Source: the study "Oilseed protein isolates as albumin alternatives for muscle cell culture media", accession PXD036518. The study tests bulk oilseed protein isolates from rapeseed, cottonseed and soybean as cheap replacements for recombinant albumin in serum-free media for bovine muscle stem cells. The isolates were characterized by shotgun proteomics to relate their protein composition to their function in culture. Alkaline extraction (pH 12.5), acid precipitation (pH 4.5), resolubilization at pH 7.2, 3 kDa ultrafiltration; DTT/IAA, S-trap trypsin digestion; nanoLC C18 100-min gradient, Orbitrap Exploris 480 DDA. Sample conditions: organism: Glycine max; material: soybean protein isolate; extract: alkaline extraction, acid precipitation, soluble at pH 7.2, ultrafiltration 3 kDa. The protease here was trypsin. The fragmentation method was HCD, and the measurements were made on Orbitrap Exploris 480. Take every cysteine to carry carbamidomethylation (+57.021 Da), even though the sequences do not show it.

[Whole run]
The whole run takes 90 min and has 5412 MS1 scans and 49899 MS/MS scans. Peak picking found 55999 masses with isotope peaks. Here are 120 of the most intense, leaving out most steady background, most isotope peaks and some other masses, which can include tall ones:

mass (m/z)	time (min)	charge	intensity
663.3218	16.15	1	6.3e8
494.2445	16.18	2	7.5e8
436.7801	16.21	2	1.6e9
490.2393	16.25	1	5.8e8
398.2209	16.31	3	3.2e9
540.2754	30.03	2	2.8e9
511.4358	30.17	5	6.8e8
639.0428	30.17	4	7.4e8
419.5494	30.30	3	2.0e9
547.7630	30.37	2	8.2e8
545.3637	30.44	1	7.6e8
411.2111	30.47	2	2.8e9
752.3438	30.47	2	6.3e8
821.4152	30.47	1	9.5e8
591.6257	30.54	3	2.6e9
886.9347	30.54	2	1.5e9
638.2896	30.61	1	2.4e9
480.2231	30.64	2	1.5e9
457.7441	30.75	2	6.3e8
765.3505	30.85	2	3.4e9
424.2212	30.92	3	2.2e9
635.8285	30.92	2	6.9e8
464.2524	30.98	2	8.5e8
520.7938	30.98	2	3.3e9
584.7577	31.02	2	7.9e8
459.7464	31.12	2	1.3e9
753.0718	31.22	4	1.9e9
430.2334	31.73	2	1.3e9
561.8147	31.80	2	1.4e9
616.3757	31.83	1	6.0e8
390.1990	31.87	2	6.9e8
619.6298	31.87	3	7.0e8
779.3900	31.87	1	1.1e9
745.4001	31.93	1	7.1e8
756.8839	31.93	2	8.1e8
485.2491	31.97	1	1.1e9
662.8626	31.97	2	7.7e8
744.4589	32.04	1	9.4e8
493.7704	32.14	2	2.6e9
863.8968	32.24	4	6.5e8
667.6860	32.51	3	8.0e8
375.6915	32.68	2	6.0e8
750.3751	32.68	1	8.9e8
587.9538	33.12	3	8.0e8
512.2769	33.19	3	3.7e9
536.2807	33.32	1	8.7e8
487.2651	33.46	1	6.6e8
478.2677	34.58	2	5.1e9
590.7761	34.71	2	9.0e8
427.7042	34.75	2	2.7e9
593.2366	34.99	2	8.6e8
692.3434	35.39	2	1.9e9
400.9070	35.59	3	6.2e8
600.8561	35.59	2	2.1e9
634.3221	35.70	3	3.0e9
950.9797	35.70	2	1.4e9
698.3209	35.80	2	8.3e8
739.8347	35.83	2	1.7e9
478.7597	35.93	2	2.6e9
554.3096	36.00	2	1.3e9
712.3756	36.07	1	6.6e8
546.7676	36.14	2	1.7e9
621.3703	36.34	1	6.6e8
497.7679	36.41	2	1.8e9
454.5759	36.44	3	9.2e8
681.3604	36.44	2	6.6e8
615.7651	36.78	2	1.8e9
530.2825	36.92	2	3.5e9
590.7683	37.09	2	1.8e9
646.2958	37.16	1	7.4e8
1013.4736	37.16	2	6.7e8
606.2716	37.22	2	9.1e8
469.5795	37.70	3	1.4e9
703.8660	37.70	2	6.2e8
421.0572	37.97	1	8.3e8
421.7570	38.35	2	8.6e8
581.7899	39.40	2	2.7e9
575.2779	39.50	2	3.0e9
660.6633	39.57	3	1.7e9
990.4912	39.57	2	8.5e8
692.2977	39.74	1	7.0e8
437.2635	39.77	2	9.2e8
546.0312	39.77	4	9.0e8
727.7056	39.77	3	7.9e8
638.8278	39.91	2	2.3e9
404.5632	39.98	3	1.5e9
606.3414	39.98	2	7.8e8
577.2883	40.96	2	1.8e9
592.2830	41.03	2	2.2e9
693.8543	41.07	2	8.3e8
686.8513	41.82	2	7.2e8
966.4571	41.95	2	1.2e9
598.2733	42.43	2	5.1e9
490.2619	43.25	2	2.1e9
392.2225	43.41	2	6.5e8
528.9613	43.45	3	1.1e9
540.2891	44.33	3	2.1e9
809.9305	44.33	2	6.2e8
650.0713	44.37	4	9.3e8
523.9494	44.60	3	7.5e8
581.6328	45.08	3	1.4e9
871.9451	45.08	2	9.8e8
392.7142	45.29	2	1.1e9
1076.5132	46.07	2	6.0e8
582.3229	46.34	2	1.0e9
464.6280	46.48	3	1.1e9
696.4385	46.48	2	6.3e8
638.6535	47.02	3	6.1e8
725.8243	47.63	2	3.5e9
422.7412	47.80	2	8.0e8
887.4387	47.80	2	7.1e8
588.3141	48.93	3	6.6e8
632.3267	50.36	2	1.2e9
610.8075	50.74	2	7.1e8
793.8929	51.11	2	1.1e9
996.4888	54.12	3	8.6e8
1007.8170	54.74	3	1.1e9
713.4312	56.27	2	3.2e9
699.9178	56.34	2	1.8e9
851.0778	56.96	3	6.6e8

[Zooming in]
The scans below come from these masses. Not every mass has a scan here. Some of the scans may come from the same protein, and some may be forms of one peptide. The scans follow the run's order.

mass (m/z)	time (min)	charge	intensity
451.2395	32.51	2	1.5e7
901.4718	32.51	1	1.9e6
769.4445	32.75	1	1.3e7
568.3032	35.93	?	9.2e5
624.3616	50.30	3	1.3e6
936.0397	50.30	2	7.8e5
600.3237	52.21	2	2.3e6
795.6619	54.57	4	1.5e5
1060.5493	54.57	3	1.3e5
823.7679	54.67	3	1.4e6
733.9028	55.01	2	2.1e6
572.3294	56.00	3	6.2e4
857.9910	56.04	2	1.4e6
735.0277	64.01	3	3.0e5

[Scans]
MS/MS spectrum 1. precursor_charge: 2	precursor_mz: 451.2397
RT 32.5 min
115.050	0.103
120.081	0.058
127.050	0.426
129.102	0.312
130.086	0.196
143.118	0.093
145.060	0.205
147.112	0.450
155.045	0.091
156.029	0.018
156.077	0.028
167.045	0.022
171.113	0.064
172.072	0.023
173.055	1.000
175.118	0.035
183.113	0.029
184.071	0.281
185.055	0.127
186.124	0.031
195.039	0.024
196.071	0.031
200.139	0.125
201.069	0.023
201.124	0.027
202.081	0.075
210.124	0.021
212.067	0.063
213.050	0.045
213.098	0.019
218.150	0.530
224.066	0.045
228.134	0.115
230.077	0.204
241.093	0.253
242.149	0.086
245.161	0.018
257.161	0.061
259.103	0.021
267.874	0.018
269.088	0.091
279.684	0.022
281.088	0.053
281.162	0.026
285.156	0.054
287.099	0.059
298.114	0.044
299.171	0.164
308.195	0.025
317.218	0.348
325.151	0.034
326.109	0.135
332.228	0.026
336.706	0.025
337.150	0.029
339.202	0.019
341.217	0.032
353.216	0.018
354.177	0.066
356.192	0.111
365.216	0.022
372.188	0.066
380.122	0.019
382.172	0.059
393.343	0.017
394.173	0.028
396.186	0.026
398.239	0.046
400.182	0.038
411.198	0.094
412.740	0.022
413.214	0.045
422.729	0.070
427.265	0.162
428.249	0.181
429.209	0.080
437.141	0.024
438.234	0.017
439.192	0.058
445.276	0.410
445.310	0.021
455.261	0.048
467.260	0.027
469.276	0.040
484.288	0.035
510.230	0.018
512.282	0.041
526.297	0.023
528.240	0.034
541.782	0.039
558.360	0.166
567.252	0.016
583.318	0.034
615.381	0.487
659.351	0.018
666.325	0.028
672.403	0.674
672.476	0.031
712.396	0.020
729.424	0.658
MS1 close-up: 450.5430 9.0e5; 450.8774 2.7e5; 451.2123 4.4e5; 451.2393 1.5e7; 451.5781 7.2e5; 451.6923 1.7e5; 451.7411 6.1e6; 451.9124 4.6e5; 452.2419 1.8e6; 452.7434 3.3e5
Call: GN(+0.98)GGGIQVAK (90%)
Source protein: Trypsin inhibitor 26 kDa isoform (LOC100527742, C6K8D0)
Ions assigned: 173.055 is b2 | 672.403 is y7 | 729.424 is y8 | 218.150 is y2 | 615.381 is y6 | 147.112 is y1 | 445.276 is y4 | 317.218 is y3 | 129.102 is y1-18 | 145.060 is a2 | 230.077 is b3 | 130.086 is y1-17 | 428.249 is y4-17 | 558.360 is y5 | 299.171 is GIQ internal | 427.265 is y4-18 | 326.109 is b5-18 | 200.139 is y2-18 | 228.134 is QV internal | 356.192 is GGIQ internal | 115.050 is GG internal | 143.118 is GI-28 internal | 269.088 is b4-18 | 155.045 is b2-18 | 242.149 is IQ internal | 202.081 is a3 | 422.729 is y9^2 | 171.113 is GI internal | 212.067 is b3-18 | 287.099 is b4 | 439.192 is b6-18 | 285.156 is GGGI internal | 398.239 is GIQV internal | 213.050 is b3-17 | 341.217 is IQV internal | 666.325 is b8-18 | 201.124 is y2-17 | 336.706 is y7^2 | 308.195 is y6^2 | 172.072 is GGG internal | 279.684 is y5^2 | 365.216 is y8^2 | 259.103 is a4 | 712.396 is y8-17 | 156.029 is b2-17 | 567.252 is b7-18

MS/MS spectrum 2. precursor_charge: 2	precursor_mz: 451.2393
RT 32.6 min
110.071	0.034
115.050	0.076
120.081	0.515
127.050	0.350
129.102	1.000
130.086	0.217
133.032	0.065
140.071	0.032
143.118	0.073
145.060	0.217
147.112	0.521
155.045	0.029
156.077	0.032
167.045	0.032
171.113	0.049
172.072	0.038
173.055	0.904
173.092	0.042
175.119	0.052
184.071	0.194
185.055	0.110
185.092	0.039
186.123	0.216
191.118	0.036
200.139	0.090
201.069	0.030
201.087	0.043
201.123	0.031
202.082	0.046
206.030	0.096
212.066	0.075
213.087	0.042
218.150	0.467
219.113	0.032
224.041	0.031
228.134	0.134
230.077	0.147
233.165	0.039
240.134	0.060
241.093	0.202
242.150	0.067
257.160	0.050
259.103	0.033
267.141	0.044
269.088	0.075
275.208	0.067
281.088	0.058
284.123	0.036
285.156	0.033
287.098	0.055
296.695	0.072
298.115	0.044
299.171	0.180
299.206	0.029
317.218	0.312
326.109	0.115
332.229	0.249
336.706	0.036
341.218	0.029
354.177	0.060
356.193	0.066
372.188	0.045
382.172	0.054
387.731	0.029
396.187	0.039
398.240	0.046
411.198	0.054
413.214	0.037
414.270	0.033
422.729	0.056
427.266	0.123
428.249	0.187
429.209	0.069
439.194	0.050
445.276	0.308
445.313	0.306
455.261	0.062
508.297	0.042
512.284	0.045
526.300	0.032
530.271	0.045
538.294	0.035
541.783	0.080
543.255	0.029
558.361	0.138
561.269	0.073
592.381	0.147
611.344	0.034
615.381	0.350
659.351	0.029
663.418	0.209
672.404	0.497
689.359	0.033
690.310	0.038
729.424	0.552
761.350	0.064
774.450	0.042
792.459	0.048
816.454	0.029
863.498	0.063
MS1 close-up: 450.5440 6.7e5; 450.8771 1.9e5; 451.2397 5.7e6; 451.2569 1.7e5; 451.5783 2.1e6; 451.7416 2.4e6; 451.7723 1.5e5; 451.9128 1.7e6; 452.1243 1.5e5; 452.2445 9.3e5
Same precursor as scan 1 and at about the same time. The peaks in common include scan 1's y3, y4, y5, y6, y7, y7^2, y8 and y9^2.
Call: GN(+0.98)GGGIQVAK (98%)
Source protein: Trypsin inhibitor 26 kDa isoform (LOC100527742, C6K8D0)
Ions assigned: 129.102 is y1-18 | 173.055 is b2 | 729.424 is y8 | 147.112 is y1 | 672.404 is y7 | 218.150 is y2 | 615.381 is y6 | 317.218 is y3 | 445.276 is y4 | 130.086 is y1-17 | 145.060 is a2 | 428.249 is y4-17 | 299.171 is GIQ internal | 230.077 is b3 | 558.361 is y5 | 228.134 is QV internal | 427.266 is y4-18 | 326.109 is b5-18 | 200.139 is y2-18 | 115.050 is GG internal | 269.088 is b4-18 | 212.066 is b3-18 | 143.118 is GI-28 internal | 242.150 is IQ internal | 356.193 is GGIQ internal | 422.729 is y9^2 | 287.098 is b4 | 439.194 is b6-18 | 171.113 is GI internal | 398.240 is GIQV internal | 202.082 is a3 | 172.072 is GGG internal | 336.706 is y7^2 | 285.156 is GGGI internal | 259.103 is a4 | 201.123 is y2-17 | 155.045 is b2-18 | 341.218 is IQV internal | 299.206 is y3-18

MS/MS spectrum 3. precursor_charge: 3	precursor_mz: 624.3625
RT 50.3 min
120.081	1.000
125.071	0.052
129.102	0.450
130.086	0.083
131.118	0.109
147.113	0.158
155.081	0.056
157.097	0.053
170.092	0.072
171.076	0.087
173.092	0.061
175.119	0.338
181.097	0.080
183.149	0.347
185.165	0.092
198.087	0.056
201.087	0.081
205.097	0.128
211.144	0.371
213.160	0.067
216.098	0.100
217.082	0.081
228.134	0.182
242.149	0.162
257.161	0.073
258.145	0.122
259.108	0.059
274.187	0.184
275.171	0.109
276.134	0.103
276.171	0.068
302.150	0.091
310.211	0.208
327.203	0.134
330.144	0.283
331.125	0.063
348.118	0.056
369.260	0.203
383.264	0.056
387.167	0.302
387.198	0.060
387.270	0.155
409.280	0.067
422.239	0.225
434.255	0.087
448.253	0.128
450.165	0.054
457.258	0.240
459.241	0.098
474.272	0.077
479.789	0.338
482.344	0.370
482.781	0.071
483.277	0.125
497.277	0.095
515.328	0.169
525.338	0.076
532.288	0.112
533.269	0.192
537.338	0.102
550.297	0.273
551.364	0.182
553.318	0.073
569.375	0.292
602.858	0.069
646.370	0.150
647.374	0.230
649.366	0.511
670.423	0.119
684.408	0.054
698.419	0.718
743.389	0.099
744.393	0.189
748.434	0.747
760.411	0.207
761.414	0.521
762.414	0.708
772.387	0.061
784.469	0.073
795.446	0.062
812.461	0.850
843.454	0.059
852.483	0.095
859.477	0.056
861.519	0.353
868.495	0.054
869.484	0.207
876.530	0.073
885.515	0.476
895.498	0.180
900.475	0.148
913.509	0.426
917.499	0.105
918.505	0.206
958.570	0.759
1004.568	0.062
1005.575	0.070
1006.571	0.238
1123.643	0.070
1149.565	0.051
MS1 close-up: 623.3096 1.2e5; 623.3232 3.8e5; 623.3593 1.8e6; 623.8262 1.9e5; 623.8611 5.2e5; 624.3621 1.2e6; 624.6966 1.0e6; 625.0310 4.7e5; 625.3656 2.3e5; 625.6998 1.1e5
Call: RLVLSENTPLVVQFQK (99%)
Source protein: Trypsin inhibitor 26 kDa isoform (LOC100527742, C6K8D0)
Ions assigned: 120.081 is imm. F | 812.461 is b7 | 958.570 is y8 | 748.434 is y6 | 698.419 is b6 | 649.366 is y5 | 885.515 is a8 | 129.102 is y1-18 | 913.509 is b8 | 211.144 is PL internal | 482.344 is b4 | 861.519 is y7 | 183.149 is PL-28 internal | 479.789 is y8^2 | 569.375 is b5 | 550.297 is y4 | 457.258 is b8^2 | 422.239 is y3 | 310.211 is PLV internal | 369.260 is b3 | 533.269 is y4-17 | 551.364 is b5-18 | 228.134 is VQ internal | 895.498 is b8-18 | 147.113 is y1 | 327.203 is VVQ internal | 448.253 is b8-18^2 | 258.145 is y2-17 | 670.423 is a6 | 532.288 is y4-18 | 275.171 is y2 | 276.134 is QF internal | 537.338 is PLVVQ internal | 216.098 is NT internal | 185.165 is LV-28 internal | 130.086 is y1-17 | 217.082 is SE internal | 474.272 is VVQF internal | 553.318 is b10-18^2 | 784.469 is a7 | 257.161 is y2-18 | 1123.643 is b10 | 602.858 is b11-18^2 | 409.280 is PLVV internal | 213.160 is LV internal | 331.125 is SEN internal | 198.087 is NT-18 internal | 684.408 is PLVVQF internal

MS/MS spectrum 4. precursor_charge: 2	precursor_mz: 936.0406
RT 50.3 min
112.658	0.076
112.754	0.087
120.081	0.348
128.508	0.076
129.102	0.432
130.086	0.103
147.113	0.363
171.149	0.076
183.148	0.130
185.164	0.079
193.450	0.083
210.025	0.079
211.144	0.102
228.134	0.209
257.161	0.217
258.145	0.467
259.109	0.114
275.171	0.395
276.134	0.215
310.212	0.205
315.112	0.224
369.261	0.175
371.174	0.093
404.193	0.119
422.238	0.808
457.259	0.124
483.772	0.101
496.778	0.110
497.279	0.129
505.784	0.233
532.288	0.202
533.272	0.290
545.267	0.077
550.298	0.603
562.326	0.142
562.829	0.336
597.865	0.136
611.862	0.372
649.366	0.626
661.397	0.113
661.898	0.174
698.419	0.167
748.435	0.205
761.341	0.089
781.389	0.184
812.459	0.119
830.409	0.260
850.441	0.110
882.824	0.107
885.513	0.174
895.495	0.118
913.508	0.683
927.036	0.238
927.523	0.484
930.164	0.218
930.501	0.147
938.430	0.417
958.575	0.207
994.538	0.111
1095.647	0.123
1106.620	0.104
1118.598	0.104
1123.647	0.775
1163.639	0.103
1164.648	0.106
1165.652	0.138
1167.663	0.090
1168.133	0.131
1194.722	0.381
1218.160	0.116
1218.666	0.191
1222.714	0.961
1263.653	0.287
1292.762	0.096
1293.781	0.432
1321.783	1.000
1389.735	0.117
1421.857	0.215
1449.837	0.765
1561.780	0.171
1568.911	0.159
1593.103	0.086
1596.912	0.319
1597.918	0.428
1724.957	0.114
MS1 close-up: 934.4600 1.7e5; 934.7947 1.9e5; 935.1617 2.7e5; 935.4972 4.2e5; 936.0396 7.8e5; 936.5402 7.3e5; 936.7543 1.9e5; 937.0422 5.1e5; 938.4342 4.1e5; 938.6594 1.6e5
Same neutral mass as scan 3, at another charge and at about the same time. The peaks in common include scan 3's b10, y1, y2, y3, y4, y5, y6 and y8.
Call: RLVLSENTPLVVQFQK (99%)
Source protein: Trypsin inhibitor 26 kDa isoform (LOC100527742, C6K8D0)
Ions assigned: 1321.783 is b12 | 1222.714 is b11 | 422.238 is y3 | 1123.647 is b10 | 1449.837 is b13 | 913.508 is b8 | 649.366 is y5 | 550.298 is y4 | 927.523 is prec-17^2 | 258.145 is y2-17 | 129.102 is y1-18 | 1293.781 is a12 | 1597.918 is b14 isotope | 275.171 is y2 | 1194.722 is a11 | 611.862 is b11^2 | 147.113 is y1 | 120.081 is imm. F | 1596.912 is b14 | 533.272 is y4-17 | 927.036 is prec-18^2 | 505.784 is b9^2 | 257.161 is y2-18 | 276.134 is QF internal | 228.134 is VQ internal | 958.575 is y8 | 748.435 is y6 | 310.212 is PLV internal | 532.288 is y4-18 | 369.261 is b3 | 885.513 is a8 | 661.898 is b12^2 isotope | 698.419 is b6 | 1568.911 is a14 | 562.326 is b10^2 | 183.148 is PL-28 internal | 497.279 is b9-18^2 isotope | 457.259 is b8^2 | 1095.647 is a10 | 812.459 is b7 | 404.193 is QFQ internal | 895.495 is b8-18 | 1389.735 is y12 | 1724.957 is b15 | 661.397 is b12^2 | 496.778 is b9-18^2 | 1106.620 is b10-17 | 130.086 is y1-17 | 211.144 is PL internal

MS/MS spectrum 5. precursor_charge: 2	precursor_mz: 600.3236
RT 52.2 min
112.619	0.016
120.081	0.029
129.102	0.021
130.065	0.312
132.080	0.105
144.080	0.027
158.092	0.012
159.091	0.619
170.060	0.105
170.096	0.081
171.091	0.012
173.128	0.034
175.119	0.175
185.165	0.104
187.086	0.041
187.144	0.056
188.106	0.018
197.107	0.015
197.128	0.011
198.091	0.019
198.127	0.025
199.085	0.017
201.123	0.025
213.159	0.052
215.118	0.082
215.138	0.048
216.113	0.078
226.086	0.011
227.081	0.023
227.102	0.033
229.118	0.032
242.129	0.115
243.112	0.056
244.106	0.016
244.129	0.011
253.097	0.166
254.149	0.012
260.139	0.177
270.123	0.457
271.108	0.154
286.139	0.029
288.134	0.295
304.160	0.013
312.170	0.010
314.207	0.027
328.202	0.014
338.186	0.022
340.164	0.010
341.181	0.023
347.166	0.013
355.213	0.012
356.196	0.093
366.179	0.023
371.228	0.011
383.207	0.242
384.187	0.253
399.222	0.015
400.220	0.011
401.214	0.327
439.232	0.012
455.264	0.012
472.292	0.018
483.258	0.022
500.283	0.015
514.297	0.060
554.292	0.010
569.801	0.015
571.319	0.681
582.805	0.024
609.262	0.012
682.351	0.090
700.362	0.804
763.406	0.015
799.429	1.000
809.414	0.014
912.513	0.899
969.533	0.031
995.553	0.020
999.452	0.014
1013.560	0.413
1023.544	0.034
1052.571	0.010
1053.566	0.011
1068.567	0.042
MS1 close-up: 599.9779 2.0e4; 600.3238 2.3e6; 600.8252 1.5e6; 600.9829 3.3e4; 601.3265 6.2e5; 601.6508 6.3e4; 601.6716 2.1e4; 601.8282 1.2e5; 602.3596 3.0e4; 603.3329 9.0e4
Call: WTIVEGLPER (99%)
Source protein: Trypsin inhibitor 26 kDa isoform (LOC100527742, C6K8D0)
Ions assigned: 799.429 is b7 | 912.513 is y8 | 700.362 is y6 | 571.319 is y5 | 159.091 is imm. W | 270.123 is b2-18 | 1013.560 is y9 | 401.214 is b3 | 288.134 is b2 | 384.187 is y3-17 | 383.207 is b3-18 | 260.139 is a2 | 175.119 is y1 | 185.165 is IV-28 internal | 682.351 is y6-18 | 514.297 is y4 | 187.144 is TI-28 internal | 213.159 is IV internal | 215.138 is TI internal | 227.102 is PE internal | 229.118 is VE internal | 286.139 is VEG internal | 314.207 is TIV internal | 201.123 is VE-28 internal | 995.553 is y9-18 | 472.292 is a4 | 399.222 is IVEG internal | 500.283 is b4 | 304.160 is y2 | 158.092 is y1-17 | 197.128 is TI-18 internal | 400.220 is y7^2 | 554.292 is y5-17

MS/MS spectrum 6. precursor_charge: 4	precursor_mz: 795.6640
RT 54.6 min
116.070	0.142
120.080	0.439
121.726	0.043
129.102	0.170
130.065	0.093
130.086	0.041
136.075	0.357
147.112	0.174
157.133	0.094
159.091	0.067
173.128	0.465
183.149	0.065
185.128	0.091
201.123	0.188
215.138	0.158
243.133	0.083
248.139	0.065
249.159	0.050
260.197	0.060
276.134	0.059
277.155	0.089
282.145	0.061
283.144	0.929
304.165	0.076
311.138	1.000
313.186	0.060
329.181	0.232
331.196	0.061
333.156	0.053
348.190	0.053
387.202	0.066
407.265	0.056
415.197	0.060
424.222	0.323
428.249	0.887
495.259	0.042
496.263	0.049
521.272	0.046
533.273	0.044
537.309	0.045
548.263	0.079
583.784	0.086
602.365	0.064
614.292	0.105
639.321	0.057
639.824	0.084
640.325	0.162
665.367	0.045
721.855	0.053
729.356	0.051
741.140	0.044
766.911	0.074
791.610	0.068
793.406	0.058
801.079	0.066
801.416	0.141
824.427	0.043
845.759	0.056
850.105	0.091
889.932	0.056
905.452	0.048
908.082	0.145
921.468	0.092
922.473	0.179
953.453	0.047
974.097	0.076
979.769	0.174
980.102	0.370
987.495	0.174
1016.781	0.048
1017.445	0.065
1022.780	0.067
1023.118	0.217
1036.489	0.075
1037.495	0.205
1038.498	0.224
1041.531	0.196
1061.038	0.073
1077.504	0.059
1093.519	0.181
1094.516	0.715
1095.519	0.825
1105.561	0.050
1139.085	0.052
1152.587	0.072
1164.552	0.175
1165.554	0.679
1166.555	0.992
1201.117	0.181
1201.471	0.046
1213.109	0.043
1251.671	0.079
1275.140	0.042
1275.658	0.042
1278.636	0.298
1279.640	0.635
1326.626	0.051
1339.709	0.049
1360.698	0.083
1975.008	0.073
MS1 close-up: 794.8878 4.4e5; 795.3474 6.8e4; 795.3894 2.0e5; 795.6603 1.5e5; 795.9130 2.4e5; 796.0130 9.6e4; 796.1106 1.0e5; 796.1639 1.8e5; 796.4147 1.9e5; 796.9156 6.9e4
Call: SIQFGVFPSTLRPGCPPSPIPSKWDPPSK (99%)
Source protein: Trypsin inhibitor 26 kDa isoform (LOC100527742, C6K8D0)
Ions assigned: 428.249 is y4 | 173.128 is a2 | 120.080 is imm. F | 329.181 is b3 | 1041.531 is y9 | 201.123 is b2 | 1201.117 is y22^2 | 147.112 is y1 | 129.102 is y1-18 | 801.416 is y22^3 isotope | 614.292 is PSKWD internal | 921.468 is b17^2 | 850.105 is y23^3 | 1251.671 is y11 | 304.165 is FGV internal | 766.911 is y14^2 | 1061.038 is b20-18^2 | 1152.587 is y21^2 | 159.091 is imm. W | 801.079 is y22^3 | 331.196 is y3 | 282.145 is PPS internal | 313.186 is y3-18 | 333.156 is QFG internal | 729.356 is y6 | 521.272 is y9^2 | 533.273 is b5 | 824.427 is b15^2 | 130.086 is y1-17

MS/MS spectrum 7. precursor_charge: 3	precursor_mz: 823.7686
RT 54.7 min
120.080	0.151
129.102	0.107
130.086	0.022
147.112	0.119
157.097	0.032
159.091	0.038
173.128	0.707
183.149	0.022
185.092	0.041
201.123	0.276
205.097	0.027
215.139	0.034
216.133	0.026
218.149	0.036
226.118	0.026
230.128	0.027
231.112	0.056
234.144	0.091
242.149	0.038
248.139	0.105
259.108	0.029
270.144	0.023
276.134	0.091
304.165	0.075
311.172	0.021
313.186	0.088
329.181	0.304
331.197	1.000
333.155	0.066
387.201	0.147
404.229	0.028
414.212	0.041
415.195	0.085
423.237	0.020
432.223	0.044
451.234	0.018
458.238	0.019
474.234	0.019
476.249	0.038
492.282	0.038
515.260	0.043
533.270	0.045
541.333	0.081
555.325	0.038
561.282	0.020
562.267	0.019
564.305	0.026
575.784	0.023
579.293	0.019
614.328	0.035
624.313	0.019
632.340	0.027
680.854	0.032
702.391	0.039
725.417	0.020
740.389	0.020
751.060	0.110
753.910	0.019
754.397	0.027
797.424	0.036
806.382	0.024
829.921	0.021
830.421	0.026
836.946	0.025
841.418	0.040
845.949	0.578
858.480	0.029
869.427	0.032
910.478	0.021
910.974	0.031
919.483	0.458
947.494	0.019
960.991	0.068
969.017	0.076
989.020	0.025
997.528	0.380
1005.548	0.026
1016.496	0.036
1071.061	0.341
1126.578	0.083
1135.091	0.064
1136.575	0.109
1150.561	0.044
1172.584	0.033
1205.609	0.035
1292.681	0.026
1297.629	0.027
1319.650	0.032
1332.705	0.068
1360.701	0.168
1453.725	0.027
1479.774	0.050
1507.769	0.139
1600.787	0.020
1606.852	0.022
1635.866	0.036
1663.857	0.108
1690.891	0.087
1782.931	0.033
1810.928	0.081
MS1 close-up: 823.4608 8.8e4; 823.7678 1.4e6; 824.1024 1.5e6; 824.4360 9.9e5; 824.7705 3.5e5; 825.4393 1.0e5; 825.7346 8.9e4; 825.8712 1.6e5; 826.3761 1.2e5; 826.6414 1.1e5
Against scan 6, the neutral mass is about 710.34 Da lighter. Recurring here: scan 6's b2, b3, b5, y1 and y3. Moved by the same mass, divided by the ion's charge: that scan's y11 to 541.333 (y5 here), y21^2 to 797.424 (y15^2 here), y22^2 to 845.949 (y16^2 here).
Call: SIQFGVFPSTLRPGCPPSPIPSK (99%)
Source protein: Trypsin inhibitor 26 kDa isoform (LOC100527742, C6K8D0)
Ions assigned: 331.197 is y3 | 173.128 is a2 | 845.949 is y16^2 | 919.483 is y17^2 | 997.528 is y19^2 | 1071.061 is y20^2 | 329.181 is b3 | 201.123 is b2 | 120.080 is imm. F | 147.112 is y1 | 1136.575 is y11 | 129.102 is y1-18 | 248.139 is QF-28 internal | 234.144 is y2 | 276.134 is QF internal | 313.186 is y3-18 | 1690.891 is y16 | 1126.578 is y21-17^2 | 541.333 is y5 | 969.017 is y18^2 | 304.165 is FGV internal | 333.155 is QFG internal | 1135.091 is y21^2 | 533.270 is b5 | 432.223 is QFGV internal | 515.260 is b5-18 | 185.092 is PS internal | 242.149 is IQ internal | 492.282 is PPSPI internal | 555.325 is PSTLR internal | 476.249 is b4 | 797.424 is y15^2 | 614.328 is b6-18 | 215.139 is TL internal | 157.097 is y3-18^2 | 910.974 is y17-17^2 | 632.340 is b6 | 205.097 is FG internal | 216.133 is y2-18 | 1292.681 is y12 | 989.020 is y19-17^2 | 836.946 is y16-18^2 | 130.086 is y1-17 | 311.172 is b3-18 | 910.478 is y17-18^2 | 725.417 is y7 | 753.910 is y14^2 | 458.238 is b4-18 | 451.234 is FGVF internal

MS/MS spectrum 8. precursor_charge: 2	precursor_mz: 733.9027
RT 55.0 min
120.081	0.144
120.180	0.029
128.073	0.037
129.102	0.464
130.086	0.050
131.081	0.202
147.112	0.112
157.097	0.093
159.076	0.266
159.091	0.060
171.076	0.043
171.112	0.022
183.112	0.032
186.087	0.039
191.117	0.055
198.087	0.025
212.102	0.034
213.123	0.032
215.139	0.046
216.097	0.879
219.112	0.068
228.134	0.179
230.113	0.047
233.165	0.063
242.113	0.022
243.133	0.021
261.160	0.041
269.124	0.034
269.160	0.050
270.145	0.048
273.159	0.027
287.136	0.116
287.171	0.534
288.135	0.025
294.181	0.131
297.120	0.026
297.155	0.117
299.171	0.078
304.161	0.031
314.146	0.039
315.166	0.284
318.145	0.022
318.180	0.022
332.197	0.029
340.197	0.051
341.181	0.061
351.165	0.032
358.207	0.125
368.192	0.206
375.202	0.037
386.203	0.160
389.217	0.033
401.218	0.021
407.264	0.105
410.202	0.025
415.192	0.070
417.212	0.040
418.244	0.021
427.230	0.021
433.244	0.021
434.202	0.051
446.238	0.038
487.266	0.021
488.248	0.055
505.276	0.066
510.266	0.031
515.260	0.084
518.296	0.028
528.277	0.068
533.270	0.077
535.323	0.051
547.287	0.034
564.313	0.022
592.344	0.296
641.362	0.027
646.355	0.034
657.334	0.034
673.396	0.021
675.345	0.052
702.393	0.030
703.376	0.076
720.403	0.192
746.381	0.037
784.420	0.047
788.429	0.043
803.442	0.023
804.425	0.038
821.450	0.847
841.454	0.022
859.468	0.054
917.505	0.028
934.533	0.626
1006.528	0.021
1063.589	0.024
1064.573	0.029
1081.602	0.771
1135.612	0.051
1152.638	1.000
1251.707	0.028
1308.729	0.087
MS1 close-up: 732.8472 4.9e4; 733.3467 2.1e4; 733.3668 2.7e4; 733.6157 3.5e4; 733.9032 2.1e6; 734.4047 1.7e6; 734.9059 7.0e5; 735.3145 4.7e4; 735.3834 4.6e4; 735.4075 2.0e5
Call: SAGVAFITQGQLFK (99%)
Source protein: Trypsin inhibitor 26 kDa isoform (LOC100527742, C6K8D0)
Ions assigned: 1152.638 is y10 | 216.097 is b3 | 821.450 is y7 | 1081.602 is y9 | 934.533 is y8 | 287.171 is a4 | 129.102 is y1-18 | 592.344 is y5 | 315.166 is b4 | 159.076 is b2 | 368.192 is b5-18 | 131.081 is a2 | 720.403 is y6 | 228.134 is AGV internal | 386.203 is b5 | 120.081 is imm. F | 294.181 is y2 | 358.207 is a5 | 297.155 is b4-18 | 287.136 is TQG internal | 147.112 is y1 | 407.264 is y3 | 157.097 is GV internal | 1308.729 is y12 | 515.260 is b6-18 | 299.171 is GQL internal | 533.270 is b6 | 703.376 is y6-17 | 415.192 is TQGQ internal | 219.112 is AF internal | 505.276 is a6 | 233.165 is FI-28 internal | 191.117 is AF-28 internal | 535.323 is y4 | 1135.612 is y10-17 | 130.086 is y1-17 | 230.113 is TQ internal | 215.139 is IT internal | 261.160 is FI internal | 314.146 is QGQ internal | 186.087 is QG internal | 804.425 is y7-17 | 446.238 is GQLF internal | 375.202 is GVAF internal | 646.355 is b7 | 269.124 is TQG-18 internal | 212.102 is TQ-18 internal | 389.217 is QLF internal | 1064.573 is y9-17 | 332.197 is AFI internal | 1251.707 is y11 | 518.296 is y4-17 | 917.505 is y8-17 | 198.087 is b3-18 | 1063.589 is y9-18 | 803.442 is y7-18 | 318.180 is VAF internal | 171.112 is VA internal | 427.230 is QGQL internal | 433.244 is AFIT internal

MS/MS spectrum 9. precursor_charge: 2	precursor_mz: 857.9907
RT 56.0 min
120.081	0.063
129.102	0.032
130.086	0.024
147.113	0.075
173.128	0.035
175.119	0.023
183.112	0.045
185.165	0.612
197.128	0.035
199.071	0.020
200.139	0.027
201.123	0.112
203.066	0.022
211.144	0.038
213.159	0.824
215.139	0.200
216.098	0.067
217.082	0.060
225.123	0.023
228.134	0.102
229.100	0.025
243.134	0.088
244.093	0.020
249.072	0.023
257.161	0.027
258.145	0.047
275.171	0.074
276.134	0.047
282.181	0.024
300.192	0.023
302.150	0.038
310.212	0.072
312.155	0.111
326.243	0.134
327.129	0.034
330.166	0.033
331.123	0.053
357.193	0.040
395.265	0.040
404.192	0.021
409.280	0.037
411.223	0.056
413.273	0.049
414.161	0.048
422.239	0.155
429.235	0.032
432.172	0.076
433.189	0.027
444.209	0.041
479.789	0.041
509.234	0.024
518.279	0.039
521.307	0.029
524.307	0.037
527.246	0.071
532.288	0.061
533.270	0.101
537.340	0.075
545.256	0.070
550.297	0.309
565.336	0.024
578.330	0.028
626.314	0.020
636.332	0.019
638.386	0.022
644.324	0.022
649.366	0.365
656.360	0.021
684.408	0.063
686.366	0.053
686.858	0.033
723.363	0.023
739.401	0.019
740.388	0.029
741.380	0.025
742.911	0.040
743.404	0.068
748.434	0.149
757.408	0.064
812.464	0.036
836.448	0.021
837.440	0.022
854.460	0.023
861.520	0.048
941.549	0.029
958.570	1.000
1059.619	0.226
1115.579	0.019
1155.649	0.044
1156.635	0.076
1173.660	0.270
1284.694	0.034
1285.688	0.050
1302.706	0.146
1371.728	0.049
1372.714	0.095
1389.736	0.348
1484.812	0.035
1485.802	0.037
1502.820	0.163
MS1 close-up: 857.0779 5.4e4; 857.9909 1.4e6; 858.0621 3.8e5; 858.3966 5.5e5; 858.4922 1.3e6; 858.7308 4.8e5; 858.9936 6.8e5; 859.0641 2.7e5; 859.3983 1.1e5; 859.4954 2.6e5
Compared with scan 3, this peptide measures about 156.10 Da lighter. Shared peaks include that scan's y2, y3, y4, y5, y6, y7, y8 and y8^2. Shifted by that mass: that scan's b3 to 213.159 (b2 here), b4 to 326.243 (b3 here), b5 to 413.273 (b4 here), b7 to 656.360 (b6 here), b8 to 757.408 (b7 here).
Call: LVLSENTPLVVQFQK (99%)
Source protein: Trypsin inhibitor 26 kDa isoform (LOC100527742, C6K8D0)
Ions assigned: 958.570 is y8 | 213.159 is b2 | 185.165 is a2 | 649.366 is y5 | 1389.736 is y12 | 550.297 is y4 | 1173.660 is y10 | 1059.619 is y9 | 1502.820 is y13 | 422.239 is y3 | 748.434 is y6 | 1302.706 is y11 | 326.243 is b3 | 201.123 is LS internal | 312.155 is LSE-18 internal | 228.134 is VQ internal | 533.270 is y4-17 | 1372.714 is y12-17 | 1156.635 is y10-17 | 432.172 is SENT internal | 147.113 is y1 | 537.340 is PLVVQ internal | 275.171 is y2 | 310.212 is PLV internal | 743.404 is y13-17^2 | 216.098 is NT internal | 757.408 is b7 | 120.081 is imm. F | 684.408 is PLVVQF internal | 532.288 is y4-18 | 217.082 is SE internal | 331.123 is SEN internal | 686.366 is y12-18^2 | 1285.688 is y11-17 | 413.273 is b4 | 1371.728 is y12-18 | 861.520 is y7 | 276.134 is QF internal | 258.145 is y2-17 | 183.112 is LS-18 internal | 1155.649 is y10-18 | 444.209 is LSEN internal | 479.789 is y8^2 | 395.265 is b4-18 | 742.911 is y13-18^2 | 211.144 is PL internal | 524.307 is b5-18 | 1485.802 is y13-17 | 409.280 is PLVV internal | 173.128 is LS-28 internal | 1484.812 is y13-18 | 1284.694 is y11-18 | 330.166 is LSE internal | 686.858 is y12-17^2 | 129.102 is y1-18 | 429.235 is VLSE internal | 521.307 is y9-18^2 | 740.388 is b7-17 | 941.549 is y8-17 | 578.330 is y10-18^2 | 257.161 is y2-18 | 200.139 is VQ-28 internal | 130.086 is y1-17 | 282.181 is VLS-18 internal | 854.460 is b8 | 300.192 is VLS internal | 837.440 is b8-17 | 404.192 is QFQ internal | 656.360 is b6 | 836.448 is b8-18 | 244.093 is EN internal | 199.071 is SE-18 internal | 739.401 is b7-18

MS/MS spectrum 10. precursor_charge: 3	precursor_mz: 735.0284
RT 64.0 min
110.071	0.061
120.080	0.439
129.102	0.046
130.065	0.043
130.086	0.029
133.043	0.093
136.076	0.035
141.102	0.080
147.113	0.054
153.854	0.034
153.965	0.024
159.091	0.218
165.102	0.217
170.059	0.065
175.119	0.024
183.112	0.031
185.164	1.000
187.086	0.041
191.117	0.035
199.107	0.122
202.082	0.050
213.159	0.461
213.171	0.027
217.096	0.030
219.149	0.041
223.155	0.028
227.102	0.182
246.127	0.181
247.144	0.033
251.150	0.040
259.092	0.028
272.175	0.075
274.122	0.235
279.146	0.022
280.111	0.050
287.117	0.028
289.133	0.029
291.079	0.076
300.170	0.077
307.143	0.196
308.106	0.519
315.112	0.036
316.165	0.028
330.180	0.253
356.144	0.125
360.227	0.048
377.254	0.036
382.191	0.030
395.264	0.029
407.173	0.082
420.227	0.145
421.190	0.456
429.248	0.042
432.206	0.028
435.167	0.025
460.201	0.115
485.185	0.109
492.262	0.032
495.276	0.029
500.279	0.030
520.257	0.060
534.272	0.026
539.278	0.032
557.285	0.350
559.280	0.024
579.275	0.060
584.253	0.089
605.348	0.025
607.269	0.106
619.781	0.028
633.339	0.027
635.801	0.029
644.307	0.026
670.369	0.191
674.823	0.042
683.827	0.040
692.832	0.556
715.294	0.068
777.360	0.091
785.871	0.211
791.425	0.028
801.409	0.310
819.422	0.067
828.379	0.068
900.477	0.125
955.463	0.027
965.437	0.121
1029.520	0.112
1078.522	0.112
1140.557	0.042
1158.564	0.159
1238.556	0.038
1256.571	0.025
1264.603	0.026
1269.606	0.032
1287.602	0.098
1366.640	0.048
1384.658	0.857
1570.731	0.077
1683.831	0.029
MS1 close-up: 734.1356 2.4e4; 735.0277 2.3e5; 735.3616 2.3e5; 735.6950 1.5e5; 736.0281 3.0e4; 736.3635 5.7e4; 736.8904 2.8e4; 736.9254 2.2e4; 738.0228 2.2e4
Call: LVFCLWPEEEVMIHLCK (99%)
Source protein: Trypsin inhibitor 26 kDa isoform (LOC100527742, C6K8D0)
Ions assigned: 185.164 is a2 | 1384.658 is y11 | 692.832 is y11^2 | 308.106 is FC internal | 213.159 is b2 | 421.190 is FCL internal | 120.080 is imm. F | 557.285 is y4 | 801.409 is y6 | 274.122 is CL internal | 159.091 is imm. W | 785.871 is y12^2 | 307.143 is y2 | 670.369 is y5 | 227.102 is PE internal | 246.127 is CL-28 internal | 1158.564 is y9 | 420.227 is y3 | 900.477 is y7 | 356.144 is PEE internal | 199.107 is PE-28 internal | 460.201 is CLW internal | 1029.520 is y8 | 485.185 is PEEE internal | 607.269 is FCLW internal | 1287.602 is y10 | 133.043 is imm. C(cam) | 777.360 is y12-17^2 | 584.253 is PEEEV internal | 407.173 is VFC internal | 300.170 is LW internal | 1570.731 is y12 | 272.175 is LW-28 internal | 715.294 is PEEEVM internal | 819.422 is b6 | 110.071 is imm. H | 520.257 is b4 | 147.113 is y1 | 280.111 is FC-28 internal | 1366.640 is y11-18 | 360.227 is b3 | 129.102 is y1-18 | 1140.557 is y9-18 | 219.149 is VF-28 internal | 251.150 is IH internal | 683.827 is y11-18^2 | 247.144 is VF internal | 539.278 is y4-18 | 492.262 is a4 | 382.191 is MIH internal | 289.133 is y2-18 | 130.086 is y1-17 | 1683.831 is y13 | 495.276 is MIHL internal | 259.092 is EE internal | 223.155 is IH-28 internal | 791.425 is a6 | 633.339 is b5 | 644.307 is y10^2 | 605.348 is a5 | 279.146 is y4^2

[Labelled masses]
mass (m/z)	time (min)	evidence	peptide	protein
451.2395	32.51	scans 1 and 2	GN(+0.98)GGGIQVAK	Trypsin inhibitor 26 kDa isoform (C6K8D0)
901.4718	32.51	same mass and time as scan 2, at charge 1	GN(+0.98)GGGIQVAK	Trypsin inhibitor 26 kDa isoform (C6K8D0)
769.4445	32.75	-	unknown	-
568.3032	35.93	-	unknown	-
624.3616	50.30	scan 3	RLVLSENTPLVVQFQK	Trypsin inhibitor 26 kDa isoform (C6K8D0)
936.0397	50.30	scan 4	RLVLSENTPLVVQFQK	Trypsin inhibitor 26 kDa isoform (C6K8D0)
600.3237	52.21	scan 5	WTIVEGLPER	Trypsin inhibitor 26 kDa isoform (C6K8D0)
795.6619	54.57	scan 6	SIQFGVFPSTLRPGCPPSPIPSKWDPPSK	Trypsin inhibitor 26 kDa isoform (C6K8D0)
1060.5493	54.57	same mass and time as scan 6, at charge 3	SIQFGVFPSTLRPGCPPSPIPSKWDPPSK	Trypsin inhibitor 26 kDa isoform (C6K8D0)
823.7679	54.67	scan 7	SIQFGVFPSTLRPGCPPSPIPSK	Trypsin inhibitor 26 kDa isoform (C6K8D0)
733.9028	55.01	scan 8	SAGVAFITQGQLFK	Trypsin inhibitor 26 kDa isoform (C6K8D0)
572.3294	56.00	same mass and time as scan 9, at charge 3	LVLSENTPLVVQFQK	Trypsin inhibitor 26 kDa isoform (C6K8D0)
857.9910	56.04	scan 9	LVLSENTPLVVQFQK	Trypsin inhibitor 26 kDa isoform (C6K8D0)
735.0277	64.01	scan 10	LVFCLWPEEEVMIHLCK	Trypsin inhibitor 26 kDa isoform (C6K8D0)

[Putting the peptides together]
- Scans 1, 2, 3, 4, 5, 6, 7, 8, 9 and 10: 8 peptides of Trypsin inhibitor 26 kDa isoform (LOC100527742, C6K8D0). These scans cover residues 53-62, 91-143, 178-194 and 207-222 of its 238 residues.